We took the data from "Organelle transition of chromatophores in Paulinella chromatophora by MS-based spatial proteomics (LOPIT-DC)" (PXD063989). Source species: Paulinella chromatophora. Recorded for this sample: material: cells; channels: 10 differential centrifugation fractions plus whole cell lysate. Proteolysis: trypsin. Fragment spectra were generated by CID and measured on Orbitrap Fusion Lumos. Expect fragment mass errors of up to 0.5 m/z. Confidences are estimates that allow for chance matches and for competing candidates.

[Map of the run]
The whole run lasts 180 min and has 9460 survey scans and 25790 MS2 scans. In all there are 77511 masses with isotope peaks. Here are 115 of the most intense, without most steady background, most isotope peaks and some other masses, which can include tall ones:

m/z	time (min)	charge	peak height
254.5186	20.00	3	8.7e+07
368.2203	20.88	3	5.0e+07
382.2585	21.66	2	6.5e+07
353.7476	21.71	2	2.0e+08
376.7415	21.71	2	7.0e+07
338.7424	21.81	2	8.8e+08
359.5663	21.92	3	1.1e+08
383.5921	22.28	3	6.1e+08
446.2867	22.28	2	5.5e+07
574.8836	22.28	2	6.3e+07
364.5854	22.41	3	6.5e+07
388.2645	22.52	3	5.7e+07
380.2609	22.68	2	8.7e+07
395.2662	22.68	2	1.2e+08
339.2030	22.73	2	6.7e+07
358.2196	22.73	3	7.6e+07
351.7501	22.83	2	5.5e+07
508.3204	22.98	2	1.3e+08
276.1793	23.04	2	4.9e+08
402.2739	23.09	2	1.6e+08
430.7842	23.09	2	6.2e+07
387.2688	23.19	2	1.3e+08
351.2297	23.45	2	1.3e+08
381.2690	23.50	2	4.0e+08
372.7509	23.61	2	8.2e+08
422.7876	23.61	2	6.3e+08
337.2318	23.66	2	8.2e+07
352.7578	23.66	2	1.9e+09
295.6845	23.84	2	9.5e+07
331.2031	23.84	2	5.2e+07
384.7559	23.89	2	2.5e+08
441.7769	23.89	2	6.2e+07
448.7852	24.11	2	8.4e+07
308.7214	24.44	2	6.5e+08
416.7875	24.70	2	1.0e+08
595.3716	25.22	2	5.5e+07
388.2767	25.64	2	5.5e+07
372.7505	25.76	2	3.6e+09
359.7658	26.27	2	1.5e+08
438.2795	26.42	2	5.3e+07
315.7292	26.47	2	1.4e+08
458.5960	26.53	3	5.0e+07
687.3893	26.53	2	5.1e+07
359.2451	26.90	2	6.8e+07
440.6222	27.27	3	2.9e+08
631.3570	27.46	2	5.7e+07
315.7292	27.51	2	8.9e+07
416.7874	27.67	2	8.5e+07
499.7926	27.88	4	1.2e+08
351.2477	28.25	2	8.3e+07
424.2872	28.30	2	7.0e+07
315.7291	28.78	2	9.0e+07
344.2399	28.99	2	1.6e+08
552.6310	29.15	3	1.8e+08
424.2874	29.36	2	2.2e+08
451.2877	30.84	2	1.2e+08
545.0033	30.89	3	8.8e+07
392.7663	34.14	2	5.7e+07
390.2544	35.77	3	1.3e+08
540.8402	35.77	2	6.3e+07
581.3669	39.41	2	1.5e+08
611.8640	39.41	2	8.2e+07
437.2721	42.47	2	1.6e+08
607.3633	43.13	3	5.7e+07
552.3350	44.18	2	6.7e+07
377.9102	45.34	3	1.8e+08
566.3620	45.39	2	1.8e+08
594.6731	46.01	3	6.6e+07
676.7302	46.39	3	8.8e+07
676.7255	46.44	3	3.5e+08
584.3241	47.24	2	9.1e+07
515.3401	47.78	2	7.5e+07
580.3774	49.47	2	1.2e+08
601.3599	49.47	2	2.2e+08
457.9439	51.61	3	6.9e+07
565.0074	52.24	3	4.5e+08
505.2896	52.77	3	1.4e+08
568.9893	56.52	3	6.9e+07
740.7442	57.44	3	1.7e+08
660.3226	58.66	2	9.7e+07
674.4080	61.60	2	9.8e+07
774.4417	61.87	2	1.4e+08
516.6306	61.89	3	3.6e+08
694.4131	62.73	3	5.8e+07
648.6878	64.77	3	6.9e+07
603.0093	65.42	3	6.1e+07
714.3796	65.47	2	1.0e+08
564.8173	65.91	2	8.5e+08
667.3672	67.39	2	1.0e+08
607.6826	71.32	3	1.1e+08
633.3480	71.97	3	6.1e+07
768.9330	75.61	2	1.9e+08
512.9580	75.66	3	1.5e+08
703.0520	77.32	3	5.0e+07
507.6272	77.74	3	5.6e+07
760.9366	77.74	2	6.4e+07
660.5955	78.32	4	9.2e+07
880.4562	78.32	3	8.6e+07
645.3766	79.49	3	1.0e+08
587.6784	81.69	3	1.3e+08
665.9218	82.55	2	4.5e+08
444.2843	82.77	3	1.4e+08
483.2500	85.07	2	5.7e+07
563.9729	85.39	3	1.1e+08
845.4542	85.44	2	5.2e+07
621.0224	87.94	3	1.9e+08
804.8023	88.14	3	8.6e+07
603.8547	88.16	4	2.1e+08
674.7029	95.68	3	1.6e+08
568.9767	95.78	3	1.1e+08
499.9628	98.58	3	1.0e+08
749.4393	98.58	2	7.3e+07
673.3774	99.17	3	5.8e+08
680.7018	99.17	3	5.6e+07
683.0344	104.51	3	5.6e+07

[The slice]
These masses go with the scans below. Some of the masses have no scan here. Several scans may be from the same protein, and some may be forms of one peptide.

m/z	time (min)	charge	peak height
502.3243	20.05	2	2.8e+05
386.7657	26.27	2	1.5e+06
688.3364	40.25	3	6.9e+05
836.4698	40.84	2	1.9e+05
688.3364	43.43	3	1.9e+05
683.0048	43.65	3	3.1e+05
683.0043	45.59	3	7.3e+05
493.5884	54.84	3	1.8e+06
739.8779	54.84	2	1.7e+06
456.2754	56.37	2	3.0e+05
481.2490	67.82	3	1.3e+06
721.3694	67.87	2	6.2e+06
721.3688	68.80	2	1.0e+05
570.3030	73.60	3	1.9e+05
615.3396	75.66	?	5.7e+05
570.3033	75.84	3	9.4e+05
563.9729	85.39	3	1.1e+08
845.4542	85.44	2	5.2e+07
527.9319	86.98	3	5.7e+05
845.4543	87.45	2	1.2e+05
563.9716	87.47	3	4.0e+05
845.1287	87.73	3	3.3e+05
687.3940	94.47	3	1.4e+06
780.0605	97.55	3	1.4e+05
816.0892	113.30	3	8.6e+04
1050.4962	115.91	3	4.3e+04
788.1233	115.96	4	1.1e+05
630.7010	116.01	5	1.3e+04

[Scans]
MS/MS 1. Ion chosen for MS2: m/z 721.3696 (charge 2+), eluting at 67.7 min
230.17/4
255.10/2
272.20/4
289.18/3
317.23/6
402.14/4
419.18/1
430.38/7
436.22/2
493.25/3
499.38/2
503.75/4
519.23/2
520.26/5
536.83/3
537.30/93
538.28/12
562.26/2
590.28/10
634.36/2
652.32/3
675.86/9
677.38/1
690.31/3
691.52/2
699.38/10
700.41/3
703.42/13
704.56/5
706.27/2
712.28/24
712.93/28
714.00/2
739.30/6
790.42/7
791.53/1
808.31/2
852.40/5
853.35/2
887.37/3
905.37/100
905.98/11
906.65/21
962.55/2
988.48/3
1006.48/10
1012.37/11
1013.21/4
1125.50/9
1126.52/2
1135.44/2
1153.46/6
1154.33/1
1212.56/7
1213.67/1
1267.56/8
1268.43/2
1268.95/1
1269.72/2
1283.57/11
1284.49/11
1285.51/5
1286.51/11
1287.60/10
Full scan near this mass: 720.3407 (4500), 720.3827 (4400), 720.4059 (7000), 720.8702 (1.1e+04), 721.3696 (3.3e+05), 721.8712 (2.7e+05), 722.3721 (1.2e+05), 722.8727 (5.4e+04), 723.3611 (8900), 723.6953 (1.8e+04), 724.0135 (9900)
Fragment annotation: {"436.22": "y3", "537.30": "y4", "652.32": "y5", "739.30": "y6", "852.40": "y7", "1012.37": "y8", "1125.50": "y9", "317.23": "b1", "430.38": "b2", "590.28": "b3", "703.42": "b4", "790.42": "b5", "905.37": "b6", "1006.48": "b7", "1153.46": "b8", "1267.56": "b9", "272.20": "y2-17", "519.23": "y4-18", "520.26": "y4-17", "887.37": "b6-18", "988.48": "b7-18", "402.14": "a2", "562.26": "a3", "712.28": "p-18^2+", "538.28": "y4 M+1", "704.56": "b4 M+1", "791.53": "b5 M+1", "853.35": "y7 M+1", "1013.21": "y8 M+1", "1126.52": "y9 M+1", "1154.33": "b8 M+1", "1268.43": "b9 M+1"}
Likeliest peptide: [TMT6plex]-SLC[Carbamidomethyl]LSDTFNR (prob. 0.99)
Source protein: Phycobilisome rod-core linker polypeptide cpcG (L-RC 28.5) (cpcG, B1X560, Paulinella chromatophora)

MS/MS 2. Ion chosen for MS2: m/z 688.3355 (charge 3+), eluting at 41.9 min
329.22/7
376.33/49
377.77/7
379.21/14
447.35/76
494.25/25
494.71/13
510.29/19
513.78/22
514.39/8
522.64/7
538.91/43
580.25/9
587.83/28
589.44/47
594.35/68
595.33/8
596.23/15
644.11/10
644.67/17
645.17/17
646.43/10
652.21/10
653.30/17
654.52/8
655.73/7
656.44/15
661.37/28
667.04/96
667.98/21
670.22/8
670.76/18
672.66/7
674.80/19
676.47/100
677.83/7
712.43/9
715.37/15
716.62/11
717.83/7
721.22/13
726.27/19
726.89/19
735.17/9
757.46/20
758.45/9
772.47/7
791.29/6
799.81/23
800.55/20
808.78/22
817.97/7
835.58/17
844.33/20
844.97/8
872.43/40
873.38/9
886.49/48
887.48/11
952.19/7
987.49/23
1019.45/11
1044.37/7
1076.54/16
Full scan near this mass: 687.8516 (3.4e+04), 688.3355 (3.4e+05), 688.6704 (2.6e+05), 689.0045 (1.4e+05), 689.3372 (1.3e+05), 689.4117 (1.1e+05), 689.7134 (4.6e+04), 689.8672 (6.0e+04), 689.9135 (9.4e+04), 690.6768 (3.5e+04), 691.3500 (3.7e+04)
Fragment annotation: {"376.33": "y1", "447.35": "y2", "594.35": "y3", "757.46": "y4", "379.21": "y4^2+", "872.43": "y5", "1019.45": "y6", "510.29": "y6^2+", "1076.54": "y7", "538.91": "y7^2+", "589.44": "y8^2+", "646.43": "y9^2+", "674.80": "y10^2+", "329.22": "b1", "715.37": "b6", "772.47": "b7", "886.49": "b8", "987.49": "b9", "494.25": "b9^2+", "596.23": "b11^2+", "808.78": "b14^2+", "844.33": "b15^2+", "513.78": "b10-18^2+", "835.58": "b15-18^2+", "595.33": "y3 M+1", "758.45": "y4 M+1", "873.38": "y5 M+1", "887.48": "b8 M+1"}
Likeliest peptide: [TMT6plex]-VSGGNAGNTGM[Oxidation]DYM[Oxidation]AK[TMT6plex] (prob. 0.99)
Source protein: Phycobilisome rod-core linker polypeptide cpcG (L-RC 28.5) (cpcG, B1X560, Paulinella chromatophora)

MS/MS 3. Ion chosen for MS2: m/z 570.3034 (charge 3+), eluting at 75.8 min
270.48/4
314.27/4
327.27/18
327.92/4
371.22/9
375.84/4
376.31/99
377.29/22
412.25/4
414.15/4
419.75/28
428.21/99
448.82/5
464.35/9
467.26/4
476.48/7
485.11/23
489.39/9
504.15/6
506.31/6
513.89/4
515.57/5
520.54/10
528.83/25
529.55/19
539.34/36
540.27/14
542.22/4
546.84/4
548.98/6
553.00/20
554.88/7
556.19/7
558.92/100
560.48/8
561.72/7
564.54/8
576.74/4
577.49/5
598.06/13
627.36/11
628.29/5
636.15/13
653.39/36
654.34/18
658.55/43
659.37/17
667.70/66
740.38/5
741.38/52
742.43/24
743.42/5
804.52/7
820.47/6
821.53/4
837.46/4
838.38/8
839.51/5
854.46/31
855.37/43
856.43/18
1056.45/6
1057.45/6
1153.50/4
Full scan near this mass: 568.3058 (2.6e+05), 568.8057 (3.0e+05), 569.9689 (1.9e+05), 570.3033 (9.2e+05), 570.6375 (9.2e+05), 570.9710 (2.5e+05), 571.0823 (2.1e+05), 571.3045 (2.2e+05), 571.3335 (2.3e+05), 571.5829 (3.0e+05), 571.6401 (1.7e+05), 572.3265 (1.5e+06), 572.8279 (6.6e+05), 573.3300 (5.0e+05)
Fragment annotation: {"376.31": "y1", "539.34": "y2", "653.39": "y3", "327.27": "y3^2+", "740.38": "y4", "855.37": "y5", "464.35": "b2", "627.36": "b3", "741.38": "b4", "854.46": "b5", "1056.45": "b7", "528.83": "b7^2+", "667.70": "b9^2+", "838.38": "y5-17", "1153.50": "b8-17", "576.74": "b8-18^2+", "658.55": "b9-18^2+", "428.21": "y5^2+ or b5^2+", "485.11": "y6^2+ or b6^2+", "377.29": "y1 M+1", "540.27": "y2 M+1", "628.29": "b3 M+1", "654.34": "y3 M+1", "742.43": "b4 M+1", "839.51": "y5-17 M+1", "856.43": "y5 M+1"}
Likeliest peptide: [TMT6plex]-SFYNLN[Deamidated]SNYK[TMT6plex] (prob. 0.80); else [TMT6plex]-SFYN[Deamidated]LNSNYK[TMT6plex] (prob. 0.15)
The doubt is over which residue is modified.
Source protein: Phycobilisome rod-core linker polypeptide cpcG (L-RC 28.5) (cpcG, B1X560, Paulinella chromatophora)

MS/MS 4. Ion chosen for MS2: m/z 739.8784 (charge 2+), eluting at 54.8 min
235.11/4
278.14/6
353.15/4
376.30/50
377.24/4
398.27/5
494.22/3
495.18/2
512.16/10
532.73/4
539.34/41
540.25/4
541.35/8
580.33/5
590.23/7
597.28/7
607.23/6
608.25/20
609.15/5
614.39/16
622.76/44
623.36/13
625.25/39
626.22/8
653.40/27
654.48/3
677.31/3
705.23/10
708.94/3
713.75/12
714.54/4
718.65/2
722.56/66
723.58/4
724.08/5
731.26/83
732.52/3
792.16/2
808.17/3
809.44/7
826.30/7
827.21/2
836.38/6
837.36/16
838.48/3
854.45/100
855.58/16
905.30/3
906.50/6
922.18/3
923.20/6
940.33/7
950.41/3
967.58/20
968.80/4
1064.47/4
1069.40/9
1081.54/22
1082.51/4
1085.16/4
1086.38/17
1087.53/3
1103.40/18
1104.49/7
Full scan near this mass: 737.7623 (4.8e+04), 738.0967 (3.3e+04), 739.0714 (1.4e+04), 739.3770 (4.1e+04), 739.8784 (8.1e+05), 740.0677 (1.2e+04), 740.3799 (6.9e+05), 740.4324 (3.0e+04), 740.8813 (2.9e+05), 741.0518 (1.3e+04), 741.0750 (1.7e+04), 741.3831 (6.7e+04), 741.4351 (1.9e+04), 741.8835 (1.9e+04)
Fragment annotation: {"376.30": "y1", "539.34": "y2", "653.40": "y3", "854.45": "y5", "967.58": "y6", "1081.54": "y7", "541.35": "y7^2+", "622.76": "y8^2+", "235.11": "b2", "398.27": "b3", "512.16": "b4", "625.25": "b5", "826.30": "b7", "940.33": "b8", "1103.40": "b9", "836.38": "y5-18", "837.36": "y5-17", "950.41": "y6-17", "1064.47": "y7-17", "494.22": "b4-18", "607.23": "b5-18", "608.25": "b5-17", "1086.38": "b9-17", "597.28": "a5", "731.26": "p-18^2+", "377.24": "y1 M+1", "540.25": "y2 M+1", "609.15": "b5-17 M+1", "626.22": "b5 M+1", "654.48": "y3 M+1", "827.21": "b7 M+1", "838.48": "y5-17 M+1", "855.58": "y5 M+1", "1082.51": "y7 M+1", "1087.53": "b9-17 M+1", "1104.49": "b9 M+1"}
Likeliest peptide: SFYNLNSNYK[TMT6plex] (prob. 0.99)
Source protein: Phycobilisome rod-core linker polypeptide cpcG (L-RC 28.5) (cpcG, B1X560, Paulinella chromatophora)

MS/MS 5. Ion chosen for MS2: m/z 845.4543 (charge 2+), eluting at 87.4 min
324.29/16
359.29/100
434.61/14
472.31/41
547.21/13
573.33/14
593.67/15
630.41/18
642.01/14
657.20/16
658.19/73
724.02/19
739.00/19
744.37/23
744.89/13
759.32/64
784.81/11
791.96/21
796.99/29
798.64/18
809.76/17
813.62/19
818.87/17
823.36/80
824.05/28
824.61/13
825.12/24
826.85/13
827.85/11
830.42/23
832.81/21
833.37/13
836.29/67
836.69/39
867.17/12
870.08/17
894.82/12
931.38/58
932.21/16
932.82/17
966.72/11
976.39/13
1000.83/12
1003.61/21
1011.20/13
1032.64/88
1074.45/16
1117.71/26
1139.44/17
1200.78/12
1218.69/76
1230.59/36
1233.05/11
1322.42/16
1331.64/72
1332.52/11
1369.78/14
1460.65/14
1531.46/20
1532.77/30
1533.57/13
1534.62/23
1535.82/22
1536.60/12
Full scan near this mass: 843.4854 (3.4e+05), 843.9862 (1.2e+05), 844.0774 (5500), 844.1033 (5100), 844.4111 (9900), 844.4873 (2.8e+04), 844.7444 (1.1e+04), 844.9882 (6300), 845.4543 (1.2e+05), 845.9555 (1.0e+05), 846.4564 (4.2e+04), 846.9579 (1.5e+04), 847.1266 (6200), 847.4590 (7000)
Fragment annotation: {"573.33": "y5", "931.38": "y8", "1032.64": "y9", "1218.69": "y11", "1331.64": "y12", "472.31": "b2", "658.19": "b4", "759.32": "b5", "1003.61": "b7", "1117.71": "b8", "1230.59": "b9", "630.41": "a4", "359.29": "y3 or b1", "836.29": "p-18^2+", "932.21": "y8 M+1", "1332.52": "y12 M+1"}
Likeliest peptide: [TMT6plex]-EIGETPFNITSPR (prob. 0.99)
Source protein: Phycobilisome rod-core linker polypeptide cpcG (L-RC 28.5) (cpcG, B1X560, Paulinella chromatophora)

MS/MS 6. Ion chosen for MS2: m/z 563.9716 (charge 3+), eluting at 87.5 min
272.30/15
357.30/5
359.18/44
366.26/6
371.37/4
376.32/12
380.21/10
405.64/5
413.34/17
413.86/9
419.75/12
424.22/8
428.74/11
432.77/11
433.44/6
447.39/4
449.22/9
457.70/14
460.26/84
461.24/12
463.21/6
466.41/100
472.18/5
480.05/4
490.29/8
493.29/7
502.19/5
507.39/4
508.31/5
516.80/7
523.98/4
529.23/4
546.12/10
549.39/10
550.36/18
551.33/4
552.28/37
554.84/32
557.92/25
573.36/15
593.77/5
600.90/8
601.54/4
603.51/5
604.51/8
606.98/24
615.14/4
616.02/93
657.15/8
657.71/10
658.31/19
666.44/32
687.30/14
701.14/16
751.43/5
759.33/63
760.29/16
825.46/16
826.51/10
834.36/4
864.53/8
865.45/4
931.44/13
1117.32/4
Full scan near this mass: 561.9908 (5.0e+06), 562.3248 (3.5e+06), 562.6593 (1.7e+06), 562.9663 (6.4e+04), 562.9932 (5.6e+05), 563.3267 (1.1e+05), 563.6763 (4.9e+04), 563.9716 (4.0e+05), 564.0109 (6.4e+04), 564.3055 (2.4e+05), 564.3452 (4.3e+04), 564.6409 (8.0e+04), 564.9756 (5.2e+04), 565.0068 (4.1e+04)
The same neutral mass as scan 5, in a different charge state and at about the same time. The peaks in common include scan 5's b2, b4, b5, y5 and y8.
Fragment annotation: {"460.26": "y4", "573.36": "y5", "687.30": "y6", "834.36": "y7", "931.44": "y8", "466.41": "y8^2+", "516.80": "y9^2+", "472.18": "b2", "529.23": "b3", "658.31": "b4", "759.33": "b5", "380.21": "b5^2+", "428.74": "b6^2+", "502.19": "b7^2+", "616.02": "b9^2+", "600.90": "y11-18^2+", "419.75": "b6-18^2+", "493.29": "b7-18^2+", "550.36": "b8-18^2+", "606.98": "b9-18^2+", "359.18": "y3 or b1", "666.44": "y12^2+ or b10^2+", "557.92": "p-18^3+", "461.24": "y4 M+1", "760.29": "b5 M+1"}
Likeliest peptide: [TMT6plex]-EIGETPFNITSPR (prob. 0.99)
Source protein: Phycobilisome rod-core linker polypeptide cpcG (L-RC 28.5) (cpcG, B1X560, Paulinella chromatophora)

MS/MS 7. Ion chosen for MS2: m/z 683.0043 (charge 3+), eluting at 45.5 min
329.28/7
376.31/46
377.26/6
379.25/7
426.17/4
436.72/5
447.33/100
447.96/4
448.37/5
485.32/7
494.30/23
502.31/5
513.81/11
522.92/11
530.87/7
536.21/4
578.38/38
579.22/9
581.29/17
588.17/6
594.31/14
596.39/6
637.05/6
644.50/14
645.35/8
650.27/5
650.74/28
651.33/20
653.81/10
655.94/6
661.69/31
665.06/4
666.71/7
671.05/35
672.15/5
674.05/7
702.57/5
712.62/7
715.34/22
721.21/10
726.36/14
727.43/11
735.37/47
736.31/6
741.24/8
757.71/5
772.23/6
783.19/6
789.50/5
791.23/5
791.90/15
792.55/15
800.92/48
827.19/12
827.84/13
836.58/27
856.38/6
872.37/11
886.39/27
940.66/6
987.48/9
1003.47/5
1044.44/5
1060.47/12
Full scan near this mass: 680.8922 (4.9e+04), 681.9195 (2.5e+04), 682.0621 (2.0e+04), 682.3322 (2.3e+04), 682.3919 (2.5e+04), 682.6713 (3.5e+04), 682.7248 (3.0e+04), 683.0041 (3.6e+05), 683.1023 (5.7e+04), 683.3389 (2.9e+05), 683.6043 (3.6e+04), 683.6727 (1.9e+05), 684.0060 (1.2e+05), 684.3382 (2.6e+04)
Compared with scan 2, this peptide measures about 15.99 Da lighter. Shared peaks include that scan's b1, b6, b8, b9, b9^2+, b11^2+, y1 and y2. Moved by the same mass, divided by the ion's charge: that scan's b14^2+ to 800.92, b15^2+ to 836.58, y3 to 578.38, y5 to 856.38, y6 to 1003.47.
Fragment annotation: {"376.31": "y1", "447.33": "y2", "578.38": "y3", "856.38": "y5", "1003.47": "y6", "1060.47": "y7", "581.29": "y8^2+", "702.57": "y11^2+", "329.28": "b1", "644.50": "b5", "715.34": "b6", "886.39": "b8", "987.48": "b9", "494.30": "b9^2+", "1044.44": "b10", "522.92": "b10^2+", "596.39": "b11^2+", "653.81": "b12^2+", "735.37": "b13^2+", "800.92": "b14^2+", "836.58": "b15^2+", "513.81": "b10-18^2+", "726.36": "b13-18^2+", "791.90": "b14-18^2+", "377.26": "y1 M+1", "579.22": "y3 M+1", "645.35": "b5 M+1"}
Likeliest peptide: [TMT6plex]-VSGGNAGNTGM[Oxidation]DYMAK[TMT6plex] (prob. 0.75); else [TMT6plex]-VSGGNAGNTGMDYM[Oxidation]AK[TMT6plex] (prob. 0.20)
The doubt is over which residue is modified.
Source protein: Phycobilisome rod-core linker polypeptide cpcG (L-RC 28.5) (cpcG, B1X560, Paulinella chromatophora)

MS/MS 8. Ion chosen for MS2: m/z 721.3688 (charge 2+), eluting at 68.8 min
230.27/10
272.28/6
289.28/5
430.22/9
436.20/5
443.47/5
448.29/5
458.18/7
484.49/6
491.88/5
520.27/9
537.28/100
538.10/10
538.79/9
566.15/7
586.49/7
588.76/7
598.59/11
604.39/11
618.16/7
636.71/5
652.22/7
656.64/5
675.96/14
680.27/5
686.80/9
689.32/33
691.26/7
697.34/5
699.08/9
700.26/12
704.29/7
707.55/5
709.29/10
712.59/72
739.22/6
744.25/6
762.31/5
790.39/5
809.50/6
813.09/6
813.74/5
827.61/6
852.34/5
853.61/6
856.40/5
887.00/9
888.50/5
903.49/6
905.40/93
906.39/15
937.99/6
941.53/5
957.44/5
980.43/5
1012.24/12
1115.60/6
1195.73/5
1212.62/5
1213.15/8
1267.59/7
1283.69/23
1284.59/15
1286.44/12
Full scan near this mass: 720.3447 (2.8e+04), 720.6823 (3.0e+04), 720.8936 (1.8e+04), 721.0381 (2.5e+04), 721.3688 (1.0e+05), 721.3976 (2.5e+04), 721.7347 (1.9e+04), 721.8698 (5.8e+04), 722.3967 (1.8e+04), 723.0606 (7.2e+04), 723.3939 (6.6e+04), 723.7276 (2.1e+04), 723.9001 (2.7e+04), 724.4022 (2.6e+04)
Same precursor as scan 1. The peaks in common include scan 1's b6, b9, y3, y4, y5, y6, y7 and y8.
Fragment annotation: {"436.20": "y3", "537.28": "y4", "652.22": "y5", "739.22": "y6", "852.34": "y7", "1012.24": "y8", "430.22": "b2", "790.39": "b5", "905.40": "b6", "1267.59": "b9", "520.27": "y4-17", "712.59": "p-18^2+", "538.10": "y4 M+1", "906.39": "b6 M+1"}
Likeliest peptide: [TMT6plex]-SLC[Carbamidomethyl]LSDTFNR (prob. 0.99)
Source protein: Phycobilisome rod-core linker polypeptide cpcG (L-RC 28.5) (cpcG, B1X560, Paulinella chromatophora)

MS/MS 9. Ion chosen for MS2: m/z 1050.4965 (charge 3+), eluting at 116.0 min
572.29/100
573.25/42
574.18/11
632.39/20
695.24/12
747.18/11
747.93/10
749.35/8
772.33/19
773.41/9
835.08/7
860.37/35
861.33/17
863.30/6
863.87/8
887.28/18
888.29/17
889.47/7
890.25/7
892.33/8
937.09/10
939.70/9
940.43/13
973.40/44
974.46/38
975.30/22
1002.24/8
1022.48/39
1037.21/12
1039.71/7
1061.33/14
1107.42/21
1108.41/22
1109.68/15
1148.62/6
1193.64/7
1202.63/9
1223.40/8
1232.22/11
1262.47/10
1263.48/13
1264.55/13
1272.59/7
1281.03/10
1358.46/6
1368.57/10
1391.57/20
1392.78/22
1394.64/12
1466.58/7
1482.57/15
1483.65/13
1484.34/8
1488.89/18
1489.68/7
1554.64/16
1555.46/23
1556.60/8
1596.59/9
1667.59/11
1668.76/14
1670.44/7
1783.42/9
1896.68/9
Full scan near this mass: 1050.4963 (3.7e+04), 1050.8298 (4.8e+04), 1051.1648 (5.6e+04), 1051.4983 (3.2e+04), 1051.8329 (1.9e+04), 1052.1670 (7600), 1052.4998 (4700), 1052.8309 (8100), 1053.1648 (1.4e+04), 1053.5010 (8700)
Fragment annotation: {"572.29": "y4", "772.33": "y6", "887.28": "y7", "1107.42": "y9", "1368.57": "y11", "1482.57": "y12", "1002.24": "y16^2+", "632.39": "b4", "747.18": "b5", "860.37": "b6", "973.40": "b7", "1262.47": "b10", "1391.57": "b11", "1554.64": "b12", "1667.59": "b13", "1022.48": "b16^2+", "573.25": "y4 M+1", "773.41": "y6 M+1", "861.33": "b6 M+1", "1483.65": "y12 M+1", "1668.76": "b13 M+1"}
Likeliest peptide: [TMT6plex]-GMVDDILSSDEYLNNFGYDTVPYHR (prob. 0.99)
Source protein: Phycobilisome rod-core linker polypeptide cpcG (L-RC 28.5) (cpcG, B1X560, Paulinella chromatophora)

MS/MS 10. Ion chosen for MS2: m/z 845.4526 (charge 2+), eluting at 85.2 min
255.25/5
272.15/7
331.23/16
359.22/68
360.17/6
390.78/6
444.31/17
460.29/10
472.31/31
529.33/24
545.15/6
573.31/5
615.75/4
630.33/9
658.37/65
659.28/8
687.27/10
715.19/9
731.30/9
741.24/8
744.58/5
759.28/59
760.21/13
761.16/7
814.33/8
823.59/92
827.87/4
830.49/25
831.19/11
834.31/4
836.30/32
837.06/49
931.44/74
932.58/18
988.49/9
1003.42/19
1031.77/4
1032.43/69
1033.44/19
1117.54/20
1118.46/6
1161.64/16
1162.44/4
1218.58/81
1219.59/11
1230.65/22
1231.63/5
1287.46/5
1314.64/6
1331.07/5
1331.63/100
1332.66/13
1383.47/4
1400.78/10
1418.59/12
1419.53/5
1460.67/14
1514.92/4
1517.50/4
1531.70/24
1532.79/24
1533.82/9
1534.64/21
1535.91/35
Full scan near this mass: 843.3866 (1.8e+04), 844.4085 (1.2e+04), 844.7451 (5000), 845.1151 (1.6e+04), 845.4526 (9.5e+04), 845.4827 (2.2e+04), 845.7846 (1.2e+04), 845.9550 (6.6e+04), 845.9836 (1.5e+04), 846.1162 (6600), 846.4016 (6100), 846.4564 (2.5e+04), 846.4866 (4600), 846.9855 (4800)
The same neutral mass as scan 6, in a different charge state, but 2 min earlier. The peaks in common include that scan's b3, b4, b5, y4, y5, y6, y7 and y8.
Fragment annotation: {"272.15": "y2", "460.29": "y4", "573.31": "y5", "687.27": "y6", "834.31": "y7", "931.44": "y8", "1032.43": "y9", "1161.64": "y10", "1218.58": "y11", "1331.63": "y12", "472.31": "b2", "529.33": "b3", "658.37": "b4", "759.28": "b5", "1003.42": "b7", "1117.54": "b8", "1230.65": "b9", "1418.59": "b11", "255.25": "y2-17", "741.24": "b5-18", "1400.78": "b11-18", "331.23": "a1", "444.31": "a2", "630.33": "a4", "731.30": "a5", "359.22": "b1 or y3", "836.30": "p-18^2+", "659.28": "b4 M+1", "760.21": "b5 M+1", "932.58": "y8 M+1", "1033.44": "y9 M+1", "1118.46": "b8 M+1", "1219.59": "y11 M+1", "1231.63": "b9 M+1", "1332.66": "y12 M+1", "1419.53": "b11 M+1"}
Likeliest peptide: [TMT6plex]-EIGETPFNITSPR (prob. 0.99)
Source protein: Phycobilisome rod-core linker polypeptide cpcG (L-RC 28.5) (cpcG, B1X560, Paulinella chromatophora)

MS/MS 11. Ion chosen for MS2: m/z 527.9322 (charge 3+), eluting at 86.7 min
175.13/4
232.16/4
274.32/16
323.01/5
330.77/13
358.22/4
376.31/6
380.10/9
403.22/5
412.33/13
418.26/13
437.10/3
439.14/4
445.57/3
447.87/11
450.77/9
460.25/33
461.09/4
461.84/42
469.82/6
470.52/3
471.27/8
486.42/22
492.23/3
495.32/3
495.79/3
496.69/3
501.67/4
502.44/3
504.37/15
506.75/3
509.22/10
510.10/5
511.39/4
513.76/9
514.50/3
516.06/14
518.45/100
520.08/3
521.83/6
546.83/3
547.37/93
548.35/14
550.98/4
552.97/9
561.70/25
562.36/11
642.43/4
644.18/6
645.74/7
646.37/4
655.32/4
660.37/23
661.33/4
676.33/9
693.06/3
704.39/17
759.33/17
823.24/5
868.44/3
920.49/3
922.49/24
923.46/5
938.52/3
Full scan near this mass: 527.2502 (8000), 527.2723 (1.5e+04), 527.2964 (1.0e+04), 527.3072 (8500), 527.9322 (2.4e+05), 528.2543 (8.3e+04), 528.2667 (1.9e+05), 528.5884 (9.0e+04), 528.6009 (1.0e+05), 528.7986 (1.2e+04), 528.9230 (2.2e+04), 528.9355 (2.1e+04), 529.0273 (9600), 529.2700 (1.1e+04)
Fragment annotation: {"175.13": "y1", "460.25": "y3", "547.37": "y4", "660.37": "y5", "330.77": "y5^2+", "412.33": "y6^2+", "938.52": "y7", "469.82": "y7^2+", "418.26": "b4", "759.33": "b7", "380.10": "b7^2+", "922.49": "b8", "461.84": "b8^2+", "518.45": "b9^2+", "561.70": "b10^2+", "642.43": "y5-18", "920.49": "y7-18", "509.22": "b9-18^2+", "552.97": "b10-18^2+", "274.32": "y2 or y4^2+", "676.33": "y11-17^2+ or y11-18^2+", "704.39": "b12^2+ or y12-18^2+", "461.09": "y3 M+1", "548.35": "y4 M+1", "661.33": "y5 M+1", "923.46": "b8 M+1"}
Likeliest peptide: RGGFPEDYLSWVR (prob. 0.99)
Source protein: Phycobilisome rod-core linker polypeptide cpcG (L-RC 28.5) (cpcG, B1X560, Paulinella chromatophora)

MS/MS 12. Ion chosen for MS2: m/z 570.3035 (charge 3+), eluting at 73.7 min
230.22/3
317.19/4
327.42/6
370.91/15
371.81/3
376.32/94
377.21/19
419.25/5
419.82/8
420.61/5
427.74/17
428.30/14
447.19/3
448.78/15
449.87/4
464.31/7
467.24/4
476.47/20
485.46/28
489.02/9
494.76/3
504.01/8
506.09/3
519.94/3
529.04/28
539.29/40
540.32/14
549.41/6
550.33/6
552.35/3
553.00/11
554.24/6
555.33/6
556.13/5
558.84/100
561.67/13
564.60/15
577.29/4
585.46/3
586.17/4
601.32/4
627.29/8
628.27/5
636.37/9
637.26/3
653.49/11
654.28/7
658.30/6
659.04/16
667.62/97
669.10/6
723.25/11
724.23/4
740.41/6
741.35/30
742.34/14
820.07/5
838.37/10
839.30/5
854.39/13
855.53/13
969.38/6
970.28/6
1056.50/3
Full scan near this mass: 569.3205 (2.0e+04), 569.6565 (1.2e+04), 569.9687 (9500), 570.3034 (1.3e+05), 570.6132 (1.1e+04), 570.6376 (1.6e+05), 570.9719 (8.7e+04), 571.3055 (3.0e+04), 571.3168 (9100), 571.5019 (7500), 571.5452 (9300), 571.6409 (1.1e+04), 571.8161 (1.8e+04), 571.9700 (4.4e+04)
Compared with scan 4, the neutral mass is about 230.15 Da heavier. The peaks in common include that scan's y1, y2, y3 and y5. Moved by the same mass: that scan's b7 to 1056.50.
Fragment annotation: {"376.32": "y1", "539.29": "y2", "653.49": "y3", "740.41": "y4", "370.91": "y4^2+", "854.39": "y5", "427.74": "y5^2+", "317.19": "b1", "464.31": "b2", "627.29": "b3", "969.38": "b6", "485.46": "b6^2+", "1056.50": "b7", "529.04": "b7^2+", "667.62": "b9^2+", "636.37": "y3-17", "723.25": "y4-17", "476.47": "b6-18^2+", "564.60": "p-18^3+", "377.21": "y1 M+1", "540.32": "y2 M+1", "637.26": "y3-17 M+1", "724.23": "y4-17 M+1"}
Likeliest peptide: [TMT6plex]-SFYN[Deamidated]LNSNYK[TMT6plex] (prob. 0.75); else [TMT6plex]-SFYNLN[Deamidated]SNYK[TMT6plex] (prob. 0.20)
The doubt is over which residue is modified.
Source protein: Phycobilisome rod-core linker polypeptide cpcG (L-RC 28.5) (cpcG, B1X560, Paulinella chromatophora)

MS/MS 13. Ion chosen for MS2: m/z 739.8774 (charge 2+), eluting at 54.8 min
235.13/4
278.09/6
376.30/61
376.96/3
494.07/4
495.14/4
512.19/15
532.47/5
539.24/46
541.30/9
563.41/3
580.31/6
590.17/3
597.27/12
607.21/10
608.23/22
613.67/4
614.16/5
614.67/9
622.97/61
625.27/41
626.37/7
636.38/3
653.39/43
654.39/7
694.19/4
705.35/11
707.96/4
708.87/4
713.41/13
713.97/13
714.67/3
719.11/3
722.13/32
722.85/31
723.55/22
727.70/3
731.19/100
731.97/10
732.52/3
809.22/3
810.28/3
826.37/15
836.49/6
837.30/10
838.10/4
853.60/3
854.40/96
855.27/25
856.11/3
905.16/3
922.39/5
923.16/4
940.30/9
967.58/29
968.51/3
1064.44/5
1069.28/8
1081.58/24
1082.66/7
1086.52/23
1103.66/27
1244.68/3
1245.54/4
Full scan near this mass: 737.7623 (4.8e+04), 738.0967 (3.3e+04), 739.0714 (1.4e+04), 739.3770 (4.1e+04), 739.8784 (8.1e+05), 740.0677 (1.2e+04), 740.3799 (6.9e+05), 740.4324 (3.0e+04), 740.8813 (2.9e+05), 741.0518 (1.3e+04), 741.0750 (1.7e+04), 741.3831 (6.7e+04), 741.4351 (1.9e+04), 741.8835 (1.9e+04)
Same precursor as scan 4 and at about the same time. Recurring here: scan 4's y1, y2, y3, y5, y6, y7, y7^2+ and y8^2+.
Fragment annotation: {"376.30": "y1", "539.24": "y2", "653.39": "y3", "854.40": "y5", "967.58": "y6", "1081.58": "y7", "541.30": "y7^2+", "1244.68": "y8", "622.97": "y8^2+", "235.13": "b2", "512.19": "b4", "625.27": "b5", "826.37": "b7", "940.30": "b8", "1103.66": "b9", "636.38": "y3-17", "836.49": "y5-18", "607.21": "b5-18", "608.23": "b5-17", "922.39": "b8-18", "1086.52": "b9-17", "597.27": "a5", "731.19": "p-18^2+", "626.37": "b5 M+1", "654.39": "y3 M+1", "855.27": "y5 M+1", "968.51": "y6 M+1", "1082.66": "y7 M+1"}
Likeliest peptide: SFYNLNSNYK[TMT6plex] (prob. 0.99)
Source protein: Phycobilisome rod-core linker polypeptide cpcG (L-RC 28.5) (cpcG, B1X560, Paulinella chromatophora)

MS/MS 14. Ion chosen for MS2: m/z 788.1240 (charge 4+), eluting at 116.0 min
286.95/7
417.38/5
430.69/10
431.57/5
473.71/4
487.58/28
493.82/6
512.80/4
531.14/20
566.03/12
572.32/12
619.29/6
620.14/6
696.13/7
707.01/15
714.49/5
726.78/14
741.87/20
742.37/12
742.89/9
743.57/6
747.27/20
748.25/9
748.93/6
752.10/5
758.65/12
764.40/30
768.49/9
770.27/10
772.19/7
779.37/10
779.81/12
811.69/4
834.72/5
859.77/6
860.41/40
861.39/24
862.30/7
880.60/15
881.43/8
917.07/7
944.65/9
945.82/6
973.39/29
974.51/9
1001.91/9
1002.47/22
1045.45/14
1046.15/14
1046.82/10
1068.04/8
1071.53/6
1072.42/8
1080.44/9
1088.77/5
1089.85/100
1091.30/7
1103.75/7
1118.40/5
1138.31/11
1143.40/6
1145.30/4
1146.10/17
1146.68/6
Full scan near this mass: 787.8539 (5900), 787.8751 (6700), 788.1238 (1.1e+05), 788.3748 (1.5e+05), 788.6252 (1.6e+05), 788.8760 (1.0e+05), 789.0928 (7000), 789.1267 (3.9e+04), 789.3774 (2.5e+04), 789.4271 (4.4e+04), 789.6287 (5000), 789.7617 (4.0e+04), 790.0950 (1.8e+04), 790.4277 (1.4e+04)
The same neutral mass as scan 9, at another charge and at about the same time. Recurring here: that scan's b5, b6, b7, y4 and y16^2+.
Fragment annotation: {"572.32": "y4", "741.87": "y12^2+", "944.65": "y15^2+", "1001.91": "y16^2+", "1045.45": "y17^2+", "747.27": "b5", "860.41": "b6", "973.39": "b7", "748.25": "b5 M+1", "861.39": "b6 M+1", "974.51": "b7 M+1"}
Likeliest peptide: [TMT6plex]-GMVDDILSSDEYLNNFGYDTVPYHR (prob. 0.90)
Source protein: Phycobilisome rod-core linker polypeptide cpcG (L-RC 28.5) (cpcG, B1X560, Paulinella chromatophora)

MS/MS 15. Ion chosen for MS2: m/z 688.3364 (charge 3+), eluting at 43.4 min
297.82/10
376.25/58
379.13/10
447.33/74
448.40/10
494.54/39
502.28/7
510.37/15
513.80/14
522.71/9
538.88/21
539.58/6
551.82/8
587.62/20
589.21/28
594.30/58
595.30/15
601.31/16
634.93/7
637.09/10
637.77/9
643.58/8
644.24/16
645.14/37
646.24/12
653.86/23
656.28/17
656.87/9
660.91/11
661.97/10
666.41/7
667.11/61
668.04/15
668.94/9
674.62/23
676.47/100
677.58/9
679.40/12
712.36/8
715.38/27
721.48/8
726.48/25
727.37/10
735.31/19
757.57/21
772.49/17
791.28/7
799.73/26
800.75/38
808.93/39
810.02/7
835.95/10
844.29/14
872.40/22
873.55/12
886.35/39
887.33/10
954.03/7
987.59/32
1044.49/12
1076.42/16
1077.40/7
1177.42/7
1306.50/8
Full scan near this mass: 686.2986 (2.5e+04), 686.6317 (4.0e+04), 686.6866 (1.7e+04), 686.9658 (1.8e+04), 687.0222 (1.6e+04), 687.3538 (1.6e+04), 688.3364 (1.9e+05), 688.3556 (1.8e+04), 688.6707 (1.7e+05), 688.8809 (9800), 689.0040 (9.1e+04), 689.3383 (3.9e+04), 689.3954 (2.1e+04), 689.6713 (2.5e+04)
The same precursor as scan 2. The peaks in common include scan 2's y3, y4, y5, y6^2+, y7, y7^2+, y8^2+ and y10^2+.
Fragment annotation: {"376.25": "y1", "447.33": "y2", "594.30": "y3", "297.82": "y3^2+", "757.57": "y4", "872.40": "y5", "510.37": "y6^2+", "1076.42": "y7", "538.88": "y7^2+", "1177.42": "y8", "589.21": "y8^2+", "674.62": "y10^2+", "644.24": "b5", "715.38": "b6", "772.49": "b7", "886.35": "b8", "987.59": "b9", "494.54": "b9^2+", "1044.49": "b10", "522.71": "b10^2+", "1306.50": "b12", "653.86": "b12^2+", "735.31": "b13^2+", "808.93": "b14^2+", "844.29": "b15^2+", "513.80": "b10-18^2+", "726.48": "b13-18^2+", "502.28": "a4", "448.40": "y2 M+1", "595.30": "y3 M+1", "873.55": "y5 M+1", "887.33": "b8 M+1", "1077.40": "y7 M+1"}
Likeliest peptide: [TMT6plex]-VSGGNAGNTGM[Oxidation]DYM[Oxidation]AK[TMT6plex] (prob. 0.99)
Source protein: Phycobilisome rod-core linker polypeptide cpcG (L-RC 28.5) (cpcG, B1X560, Paulinella chromatophora)

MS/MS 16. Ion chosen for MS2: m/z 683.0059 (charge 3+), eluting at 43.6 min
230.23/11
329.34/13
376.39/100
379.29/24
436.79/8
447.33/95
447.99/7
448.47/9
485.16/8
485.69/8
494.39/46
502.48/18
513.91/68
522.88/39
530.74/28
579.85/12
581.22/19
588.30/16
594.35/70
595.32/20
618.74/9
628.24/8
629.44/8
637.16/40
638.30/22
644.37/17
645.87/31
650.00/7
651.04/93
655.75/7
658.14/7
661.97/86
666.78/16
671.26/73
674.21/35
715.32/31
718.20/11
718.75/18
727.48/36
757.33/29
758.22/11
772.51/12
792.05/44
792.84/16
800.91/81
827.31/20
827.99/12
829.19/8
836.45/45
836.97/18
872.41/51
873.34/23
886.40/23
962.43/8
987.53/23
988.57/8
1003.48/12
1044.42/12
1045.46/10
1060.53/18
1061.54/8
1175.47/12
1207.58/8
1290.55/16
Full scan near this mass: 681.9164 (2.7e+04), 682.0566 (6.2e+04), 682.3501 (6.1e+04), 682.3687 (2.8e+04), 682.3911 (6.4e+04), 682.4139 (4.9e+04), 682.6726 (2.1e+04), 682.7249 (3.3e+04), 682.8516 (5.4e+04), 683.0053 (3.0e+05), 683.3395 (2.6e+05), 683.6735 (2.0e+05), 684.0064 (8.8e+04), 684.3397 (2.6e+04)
Compared with scan 2, the neutral mass is about 15.99 Da lighter. Shared peaks include scan 2's b9, b9^2+, y1, y2, y3, y4, y4^2+ and y5. Shifted by that mass, divided by the ion's charge: scan 2's b11^2+ to 588.30, b14^2+ to 800.91, b15^2+ to 836.45, y6 to 1003.48, y6^2+ to 502.48.
Fragment annotation: {"376.39": "y1", "447.33": "y2", "594.35": "y3", "757.33": "y4", "379.29": "y4^2+", "872.41": "y5", "436.79": "y5^2+", "1003.48": "y6", "502.48": "y6^2+", "1060.53": "y7", "530.74": "y7^2+", "581.22": "y8^2+", "666.78": "y10^2+", "329.34": "b1", "644.37": "b5", "715.32": "b6", "772.51": "b7", "886.40": "b8", "987.53": "b9", "494.39": "b9^2+", "1044.42": "b10", "522.88": "b10^2+", "1175.47": "b11", "588.30": "b11^2+", "1290.55": "b12", "645.87": "b12^2+", "727.48": "b13^2+", "800.91": "b14^2+", "836.45": "b15^2+", "629.44": "y9-18^2+", "485.16": "b9-18^2+", "513.91": "b10-18^2+", "792.05": "b14-18^2+", "595.32": "y3 M+1", "758.22": "y4 M+1", "873.34": "y5 M+1", "988.57": "b9 M+1", "1061.54": "y7 M+1"}
Likeliest peptide: [TMT6plex]-VSGGNAGNTGMDYM[Oxidation]AK[TMT6plex] (prob. 0.99)
Source protein: Phycobilisome rod-core linker polypeptide cpcG (L-RC 28.5) (cpcG, B1X560, Paulinella chromatophora)

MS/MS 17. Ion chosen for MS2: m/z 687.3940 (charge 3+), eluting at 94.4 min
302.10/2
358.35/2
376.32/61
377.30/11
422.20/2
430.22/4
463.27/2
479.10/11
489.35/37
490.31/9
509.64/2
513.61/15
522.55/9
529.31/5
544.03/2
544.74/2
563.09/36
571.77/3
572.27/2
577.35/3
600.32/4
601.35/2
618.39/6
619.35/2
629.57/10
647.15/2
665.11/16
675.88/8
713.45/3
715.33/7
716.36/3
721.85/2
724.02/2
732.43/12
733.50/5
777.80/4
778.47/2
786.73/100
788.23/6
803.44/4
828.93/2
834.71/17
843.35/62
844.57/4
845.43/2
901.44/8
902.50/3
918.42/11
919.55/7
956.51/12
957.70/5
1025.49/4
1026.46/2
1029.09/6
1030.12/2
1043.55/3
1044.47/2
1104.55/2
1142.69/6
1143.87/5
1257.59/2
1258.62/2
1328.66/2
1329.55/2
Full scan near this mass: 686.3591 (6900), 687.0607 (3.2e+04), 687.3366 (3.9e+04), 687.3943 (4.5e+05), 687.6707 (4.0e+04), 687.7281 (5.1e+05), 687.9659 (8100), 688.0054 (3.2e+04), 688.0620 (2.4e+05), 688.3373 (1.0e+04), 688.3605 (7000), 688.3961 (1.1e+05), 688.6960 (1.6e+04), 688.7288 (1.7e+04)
Fragment annotation: {"376.32": "y1", "489.35": "y2", "618.39": "y3", "732.43": "y4", "803.44": "y5", "918.42": "y6", "1104.55": "y8", "430.22": "b2", "529.31": "b3", "956.51": "b7", "479.10": "b7^2+", "1043.55": "b8", "522.55": "b8^2+", "1142.69": "b9", "571.77": "b9^2+", "1257.59": "b10", "629.57": "b10^2+", "1328.66": "b11", "665.11": "b11^2+", "786.73": "b13^2+", "901.44": "y6-17", "1025.49": "b8-18", "513.61": "b8-18^2+", "563.09": "b9-18^2+", "843.35": "b6 or b14^2+", "377.30": "y1 M+1", "490.31": "y2 M+1", "619.35": "y3 M+1", "733.50": "y4 M+1", "902.50": "y6-17 M+1", "919.55": "y6 M+1", "957.70": "b7 M+1", "1026.46": "b8-18 M+1", "1044.47": "b8 M+1", "1143.87": "b9 M+1", "1329.55": "b11 M+1"}
Likeliest peptide: [TMT6plex]-SIVADQLSVDANEIK[TMT6plex] (prob. 0.99)
Source protein: Acyl carrier protein (acpP, B1X4N7, Paulinella chromatophora)

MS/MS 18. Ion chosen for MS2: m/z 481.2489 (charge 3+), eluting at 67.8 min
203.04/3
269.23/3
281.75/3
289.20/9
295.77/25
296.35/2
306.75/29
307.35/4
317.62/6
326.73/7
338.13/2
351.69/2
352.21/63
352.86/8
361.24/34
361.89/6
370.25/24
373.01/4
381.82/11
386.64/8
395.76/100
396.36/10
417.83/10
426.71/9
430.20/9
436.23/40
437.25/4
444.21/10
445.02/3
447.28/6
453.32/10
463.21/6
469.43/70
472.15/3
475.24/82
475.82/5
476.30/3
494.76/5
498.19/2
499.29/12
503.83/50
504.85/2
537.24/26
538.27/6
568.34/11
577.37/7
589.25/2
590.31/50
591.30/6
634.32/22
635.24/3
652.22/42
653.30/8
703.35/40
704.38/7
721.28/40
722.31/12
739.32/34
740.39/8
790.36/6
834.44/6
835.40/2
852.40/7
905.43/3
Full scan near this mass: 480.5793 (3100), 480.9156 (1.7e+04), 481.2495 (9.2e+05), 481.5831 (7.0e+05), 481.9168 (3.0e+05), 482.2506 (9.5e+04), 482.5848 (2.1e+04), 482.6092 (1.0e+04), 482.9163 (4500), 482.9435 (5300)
Same neutral mass as scan 1, in a different charge state and at about the same time. Shared peaks include scan 1's b4, b5, b6, y3, y4, y5, y6 and y7.
Fragment annotation: {"436.23": "y3", "537.24": "y4", "652.22": "y5", "326.73": "y5^2+", "739.32": "y6", "370.25": "y6^2+", "852.40": "y7", "426.71": "y7^2+", "430.20": "b2", "590.31": "b3", "295.77": "b3^2+", "703.35": "b4", "352.21": "b4^2+", "790.36": "b5", "395.76": "b5^2+", "905.43": "b6", "453.32": "b6^2+", "503.83": "b7^2+", "577.37": "b8^2+", "417.83": "y7-18^2+", "444.21": "b6-18^2+", "494.76": "b7-18^2+", "568.34": "b8-18^2+", "289.20": "y2 or a1", "634.32": "b9^2+ or y5-18", "475.24": "p-18^3+", "437.25": "y3 M+1", "538.27": "y4 M+1", "591.30": "b3 M+1", "653.30": "y5 M+1", "704.38": "b4 M+1", "740.39": "y6 M+1"}
Likeliest peptide: [TMT6plex]-SLC[Carbamidomethyl]LSDTFNR (prob. 0.99)
Source protein: Phycobilisome rod-core linker polypeptide cpcG (L-RC 28.5) (cpcG, B1X560, Paulinella chromatophora)

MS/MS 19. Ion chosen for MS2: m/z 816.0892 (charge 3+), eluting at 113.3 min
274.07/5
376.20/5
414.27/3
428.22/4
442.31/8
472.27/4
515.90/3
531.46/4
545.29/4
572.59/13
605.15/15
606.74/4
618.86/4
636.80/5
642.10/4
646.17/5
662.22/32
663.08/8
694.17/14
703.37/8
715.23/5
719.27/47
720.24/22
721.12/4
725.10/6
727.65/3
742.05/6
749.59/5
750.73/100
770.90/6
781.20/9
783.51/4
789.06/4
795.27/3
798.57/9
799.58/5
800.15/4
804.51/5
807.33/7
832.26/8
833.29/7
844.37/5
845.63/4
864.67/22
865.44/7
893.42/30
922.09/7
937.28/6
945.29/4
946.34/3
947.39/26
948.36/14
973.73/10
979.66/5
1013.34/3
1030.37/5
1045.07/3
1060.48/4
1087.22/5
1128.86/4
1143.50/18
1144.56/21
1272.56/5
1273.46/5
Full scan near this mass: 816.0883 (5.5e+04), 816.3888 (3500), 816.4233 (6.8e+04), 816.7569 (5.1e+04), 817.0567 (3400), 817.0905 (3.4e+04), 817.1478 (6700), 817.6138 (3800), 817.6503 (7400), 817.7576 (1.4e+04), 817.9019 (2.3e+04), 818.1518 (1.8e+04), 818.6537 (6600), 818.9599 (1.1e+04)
Fragment annotation: {"274.07": "y2", "605.15": "y5", "662.22": "y6", "719.27": "y7", "832.26": "y8", "947.39": "y9", "1060.48": "y10", "442.31": "b2", "715.23": "b4", "844.37": "b5", "1030.37": "b7", "1143.50": "b8", "1272.56": "b9", "694.17": "b10^2+", "750.73": "b11^2+", "864.67": "b13^2+", "893.42": "b14^2+", "414.27": "a2", "663.08": "y6 M+1", "720.24": "y7 M+1", "948.36": "y9 M+1", "1273.46": "b9 M+1"}
Likeliest peptide: [TMT6plex]-LVSWEEGIENIDIGGPSM[Oxidation]VR (prob. 0.99)
Source protein: Phosphoribosylaminoimidazolecarboxamide formyltransferase/IMP cyclohydrolase (purH, B1X4S6, Paulinella chromatophora)

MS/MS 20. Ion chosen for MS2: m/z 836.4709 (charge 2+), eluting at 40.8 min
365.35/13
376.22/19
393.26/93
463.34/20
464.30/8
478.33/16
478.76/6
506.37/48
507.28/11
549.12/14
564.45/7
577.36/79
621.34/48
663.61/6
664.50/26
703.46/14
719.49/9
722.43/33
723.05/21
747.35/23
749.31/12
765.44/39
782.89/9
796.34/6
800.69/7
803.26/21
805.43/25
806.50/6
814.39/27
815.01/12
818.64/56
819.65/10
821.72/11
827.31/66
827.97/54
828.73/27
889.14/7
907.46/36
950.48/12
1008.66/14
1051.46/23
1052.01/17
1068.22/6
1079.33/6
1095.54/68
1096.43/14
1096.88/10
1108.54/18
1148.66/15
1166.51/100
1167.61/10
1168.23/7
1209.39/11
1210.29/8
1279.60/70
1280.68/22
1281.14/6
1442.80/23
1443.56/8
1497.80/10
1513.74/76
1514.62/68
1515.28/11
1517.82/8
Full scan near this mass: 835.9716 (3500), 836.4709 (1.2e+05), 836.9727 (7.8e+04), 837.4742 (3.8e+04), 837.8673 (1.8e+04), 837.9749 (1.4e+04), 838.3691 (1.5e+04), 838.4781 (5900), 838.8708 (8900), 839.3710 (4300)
Fragment annotation: {"376.22": "y1", "463.34": "y2", "564.45": "y3", "621.34": "y4", "722.43": "y5", "907.46": "y7", "1008.66": "y8", "1095.54": "y9", "1166.51": "y10", "1279.60": "y11", "393.26": "b1", "506.37": "b2", "577.36": "b3", "664.50": "b4", "765.44": "b5", "950.48": "b7", "1051.46": "b8", "1108.54": "b9", "1148.66": "y10-18", "747.35": "b5-18", "365.35": "a1", "478.33": "a2", "827.31": "p-18^2+", "464.30": "y2 M+1", "507.28": "b2 M+1", "1096.43": "y9 M+1", "1167.61": "y10 M+1", "1280.68": "y11 M+1"}
Likeliest peptide: [TMT6plex]-YLASTANTGTSK[TMT6plex] (prob. 0.99)
Source protein: DUF1517 domain-containing protein (PCC_0135, B1X3R8, Paulinella chromatophora)

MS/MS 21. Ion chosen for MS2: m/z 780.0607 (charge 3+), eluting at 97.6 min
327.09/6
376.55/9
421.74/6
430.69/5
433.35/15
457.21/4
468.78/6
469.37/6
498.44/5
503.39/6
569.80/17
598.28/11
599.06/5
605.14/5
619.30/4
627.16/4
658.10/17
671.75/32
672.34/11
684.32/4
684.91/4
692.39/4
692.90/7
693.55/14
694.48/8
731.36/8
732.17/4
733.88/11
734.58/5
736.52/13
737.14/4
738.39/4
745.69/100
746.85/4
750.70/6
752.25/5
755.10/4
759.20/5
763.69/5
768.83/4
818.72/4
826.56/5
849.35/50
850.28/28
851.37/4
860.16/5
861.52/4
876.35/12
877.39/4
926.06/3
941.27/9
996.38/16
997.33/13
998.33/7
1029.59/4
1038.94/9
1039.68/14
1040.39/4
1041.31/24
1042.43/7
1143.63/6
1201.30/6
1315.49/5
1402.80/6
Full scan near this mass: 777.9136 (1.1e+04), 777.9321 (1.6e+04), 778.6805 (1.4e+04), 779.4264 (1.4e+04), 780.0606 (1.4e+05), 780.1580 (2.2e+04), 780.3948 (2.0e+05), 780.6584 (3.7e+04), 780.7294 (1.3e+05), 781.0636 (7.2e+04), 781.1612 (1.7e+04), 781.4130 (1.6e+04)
Fragment annotation: {"605.14": "y5", "849.35": "y7", "996.38": "y8", "1143.63": "y9", "1315.49": "y11", "658.10": "y11^2+", "1402.80": "y12", "433.35": "b7^2+", "468.78": "b8^2+", "569.80": "b10^2+", "598.28": "b11^2+", "671.75": "b12^2+", "745.69": "b13^2+", "736.52": "b13-18^2+", "376.55": "y6^2+ or b6^2+", "850.28": "y7 M+1", "997.33": "y8 M+1"}
Likeliest peptide: [TMT6plex]-SAHGAVLASDGFFPFDDTVR (prob. 0.99)
Source protein: Phosphoribosylaminoimidazolecarboxamide formyltransferase/IMP cyclohydrolase (purH, B1X4S6, Paulinella chromatophora)

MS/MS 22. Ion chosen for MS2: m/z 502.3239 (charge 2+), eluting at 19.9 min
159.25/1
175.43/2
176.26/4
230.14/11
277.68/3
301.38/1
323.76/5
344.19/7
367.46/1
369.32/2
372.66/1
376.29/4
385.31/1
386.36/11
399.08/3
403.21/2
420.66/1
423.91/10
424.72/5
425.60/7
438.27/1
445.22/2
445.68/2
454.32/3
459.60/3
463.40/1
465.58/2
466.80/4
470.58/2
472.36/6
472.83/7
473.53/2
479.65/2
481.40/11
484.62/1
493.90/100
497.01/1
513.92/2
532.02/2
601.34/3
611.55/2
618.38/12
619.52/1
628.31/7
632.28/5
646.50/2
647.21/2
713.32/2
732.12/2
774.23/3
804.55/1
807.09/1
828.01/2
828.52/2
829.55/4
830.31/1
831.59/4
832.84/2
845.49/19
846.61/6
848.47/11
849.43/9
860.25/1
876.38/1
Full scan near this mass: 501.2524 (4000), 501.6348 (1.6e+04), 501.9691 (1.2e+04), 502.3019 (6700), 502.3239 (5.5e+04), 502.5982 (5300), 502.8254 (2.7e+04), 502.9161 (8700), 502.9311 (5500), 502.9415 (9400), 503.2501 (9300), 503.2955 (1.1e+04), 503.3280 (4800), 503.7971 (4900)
Fragment annotation: none
Likeliest peptide: no peptide assigned

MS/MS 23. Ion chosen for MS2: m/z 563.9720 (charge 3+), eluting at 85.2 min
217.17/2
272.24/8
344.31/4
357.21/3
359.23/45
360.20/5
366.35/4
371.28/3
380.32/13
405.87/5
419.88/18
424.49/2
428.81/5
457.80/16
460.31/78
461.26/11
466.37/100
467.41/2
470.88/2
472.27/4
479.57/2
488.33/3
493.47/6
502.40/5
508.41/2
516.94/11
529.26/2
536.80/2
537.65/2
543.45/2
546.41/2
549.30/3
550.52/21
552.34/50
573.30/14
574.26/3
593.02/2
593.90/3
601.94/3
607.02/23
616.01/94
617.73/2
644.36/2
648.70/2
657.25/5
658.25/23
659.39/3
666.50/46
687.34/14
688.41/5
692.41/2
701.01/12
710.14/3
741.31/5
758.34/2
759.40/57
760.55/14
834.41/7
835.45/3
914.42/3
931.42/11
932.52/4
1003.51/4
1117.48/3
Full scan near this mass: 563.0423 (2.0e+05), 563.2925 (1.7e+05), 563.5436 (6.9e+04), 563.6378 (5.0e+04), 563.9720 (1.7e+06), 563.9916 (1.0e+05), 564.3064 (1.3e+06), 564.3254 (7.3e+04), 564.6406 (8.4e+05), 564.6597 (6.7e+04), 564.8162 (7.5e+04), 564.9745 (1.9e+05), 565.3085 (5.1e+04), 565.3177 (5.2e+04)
The same neutral mass as scan 5, at another charge, but 2 min earlier. The peaks in common include scan 5's b2, b4, b5, b7, b8, y5 and y8.
Fragment annotation: {"272.24": "y2", "460.31": "y4", "573.30": "y5", "687.34": "y6", "344.31": "y6^2+", "834.41": "y7", "931.42": "y8", "466.37": "y8^2+", "516.94": "y9^2+", "472.27": "b2", "529.26": "b3", "658.25": "b4", "759.40": "b5", "380.32": "b5^2+", "428.81": "b6^2+", "1003.51": "b7", "502.40": "b7^2+", "1117.48": "b8", "616.01": "b9^2+", "758.34": "b12^2+", "914.42": "y8-17", "741.31": "b5-18", "419.88": "b6-18^2+", "550.52": "b8-18^2+", "607.02": "b9-18^2+", "701.01": "b11-18^2+", "359.23": "y3 or b1", "666.50": "y12^2+ or b10^2+", "461.26": "y4 M+1", "574.26": "y5 M+1", "659.39": "b4 M+1", "688.41": "y6 M+1", "760.55": "b5 M+1", "835.45": "y7 M+1", "932.52": "y8 M+1"}
Likeliest peptide: [TMT6plex]-EIGETPFNITSPR (prob. 0.99)
Source protein: Phycobilisome rod-core linker polypeptide cpcG (L-RC 28.5) (cpcG, B1X560, Paulinella chromatophora)

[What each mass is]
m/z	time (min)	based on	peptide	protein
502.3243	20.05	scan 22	unlabelled	-
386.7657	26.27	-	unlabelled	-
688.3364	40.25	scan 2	[TMT6plex]-VSGGNAGNTGM[Oxidation]DYM[Oxidation]AK[TMT6plex]	cpcG
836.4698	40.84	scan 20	[TMT6plex]-YLASTANTGTSK[TMT6plex]	DUF1517 domain-containing protein (B1X3R8)
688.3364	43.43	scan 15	[TMT6plex]-VSGGNAGNTGM[Oxidation]DYM[Oxidation]AK[TMT6plex]	cpcG
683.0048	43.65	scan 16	[TMT6plex]-VSGGNAGNTGMDYM[Oxidation]AK[TMT6plex]	cpcG
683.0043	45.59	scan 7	[TMT6plex]-VSGGNAGNTGM[Oxidation]DYMAK[TMT6plex] (site uncertain)	cpcG
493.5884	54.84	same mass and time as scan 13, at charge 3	SFYNLNSNYK[TMT6plex]	cpcG
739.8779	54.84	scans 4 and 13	SFYNLNSNYK[TMT6plex]	cpcG
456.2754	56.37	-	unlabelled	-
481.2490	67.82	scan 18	[TMT6plex]-SLC[Carbamidomethyl]LSDTFNR	cpcG
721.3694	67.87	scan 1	[TMT6plex]-SLC[Carbamidomethyl]LSDTFNR	cpcG
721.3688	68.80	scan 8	[TMT6plex]-SLC[Carbamidomethyl]LSDTFNR	cpcG
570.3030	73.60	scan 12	[TMT6plex]-SFYN[Deamidated]LNSNYK[TMT6plex] (site uncertain)	cpcG
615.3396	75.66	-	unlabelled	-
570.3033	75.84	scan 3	[TMT6plex]-SFYNLN[Deamidated]SNYK[TMT6plex] (site uncertain)	cpcG
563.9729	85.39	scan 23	[TMT6plex]-EIGETPFNITSPR	cpcG
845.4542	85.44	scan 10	[TMT6plex]-EIGETPFNITSPR	cpcG
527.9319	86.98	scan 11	RGGFPEDYLSWVR	cpcG
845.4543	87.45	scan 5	[TMT6plex]-EIGETPFNITSPR	cpcG
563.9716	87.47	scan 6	[TMT6plex]-EIGETPFNITSPR	cpcG
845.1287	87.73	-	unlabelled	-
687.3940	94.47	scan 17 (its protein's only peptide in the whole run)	[TMT6plex]-SIVADQLSVDANEIK[TMT6plex]	acpP (rests on one peptide)
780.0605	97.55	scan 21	[TMT6plex]-SAHGAVLASDGFFPFDDTVR	purH
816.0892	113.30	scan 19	[TMT6plex]-LVSWEEGIENIDIGGPSM[Oxidation]VR	purH
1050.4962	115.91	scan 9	[TMT6plex]-GMVDDILSSDEYLNNFGYDTVPYHR	cpcG
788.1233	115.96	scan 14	[TMT6plex]-GMVDDILSSDEYLNNFGYDTVPYHR	cpcG
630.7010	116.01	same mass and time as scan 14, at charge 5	[TMT6plex]-GMVDDILSSDEYLNNFGYDTVPYHR	cpcG

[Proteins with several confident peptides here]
- Scans 1, 2, 3, 4, 5, 6, 7, 8, 9, 10, 11, 12, 13, 14, 15, 16, 18 and 23: 6 peptides of Phycobilisome rod-core linker polypeptide cpcG (L-RC 28.5) (cpcG, B1X560, Paulinella chromatophora). These scans cover residues 83-102, 136-160, 168-180, 211-223 and 230-245 of its 253 residues.
- Scans 19 and 21: 2 peptides of Phosphoribosylaminoimidazolecarboxamide formyltransferase/IMP cyclohydrolase (purH, B1X4S6, Paulinella chromatophora). These scans cover residues 113-132 and 464-483 of its 526 residues.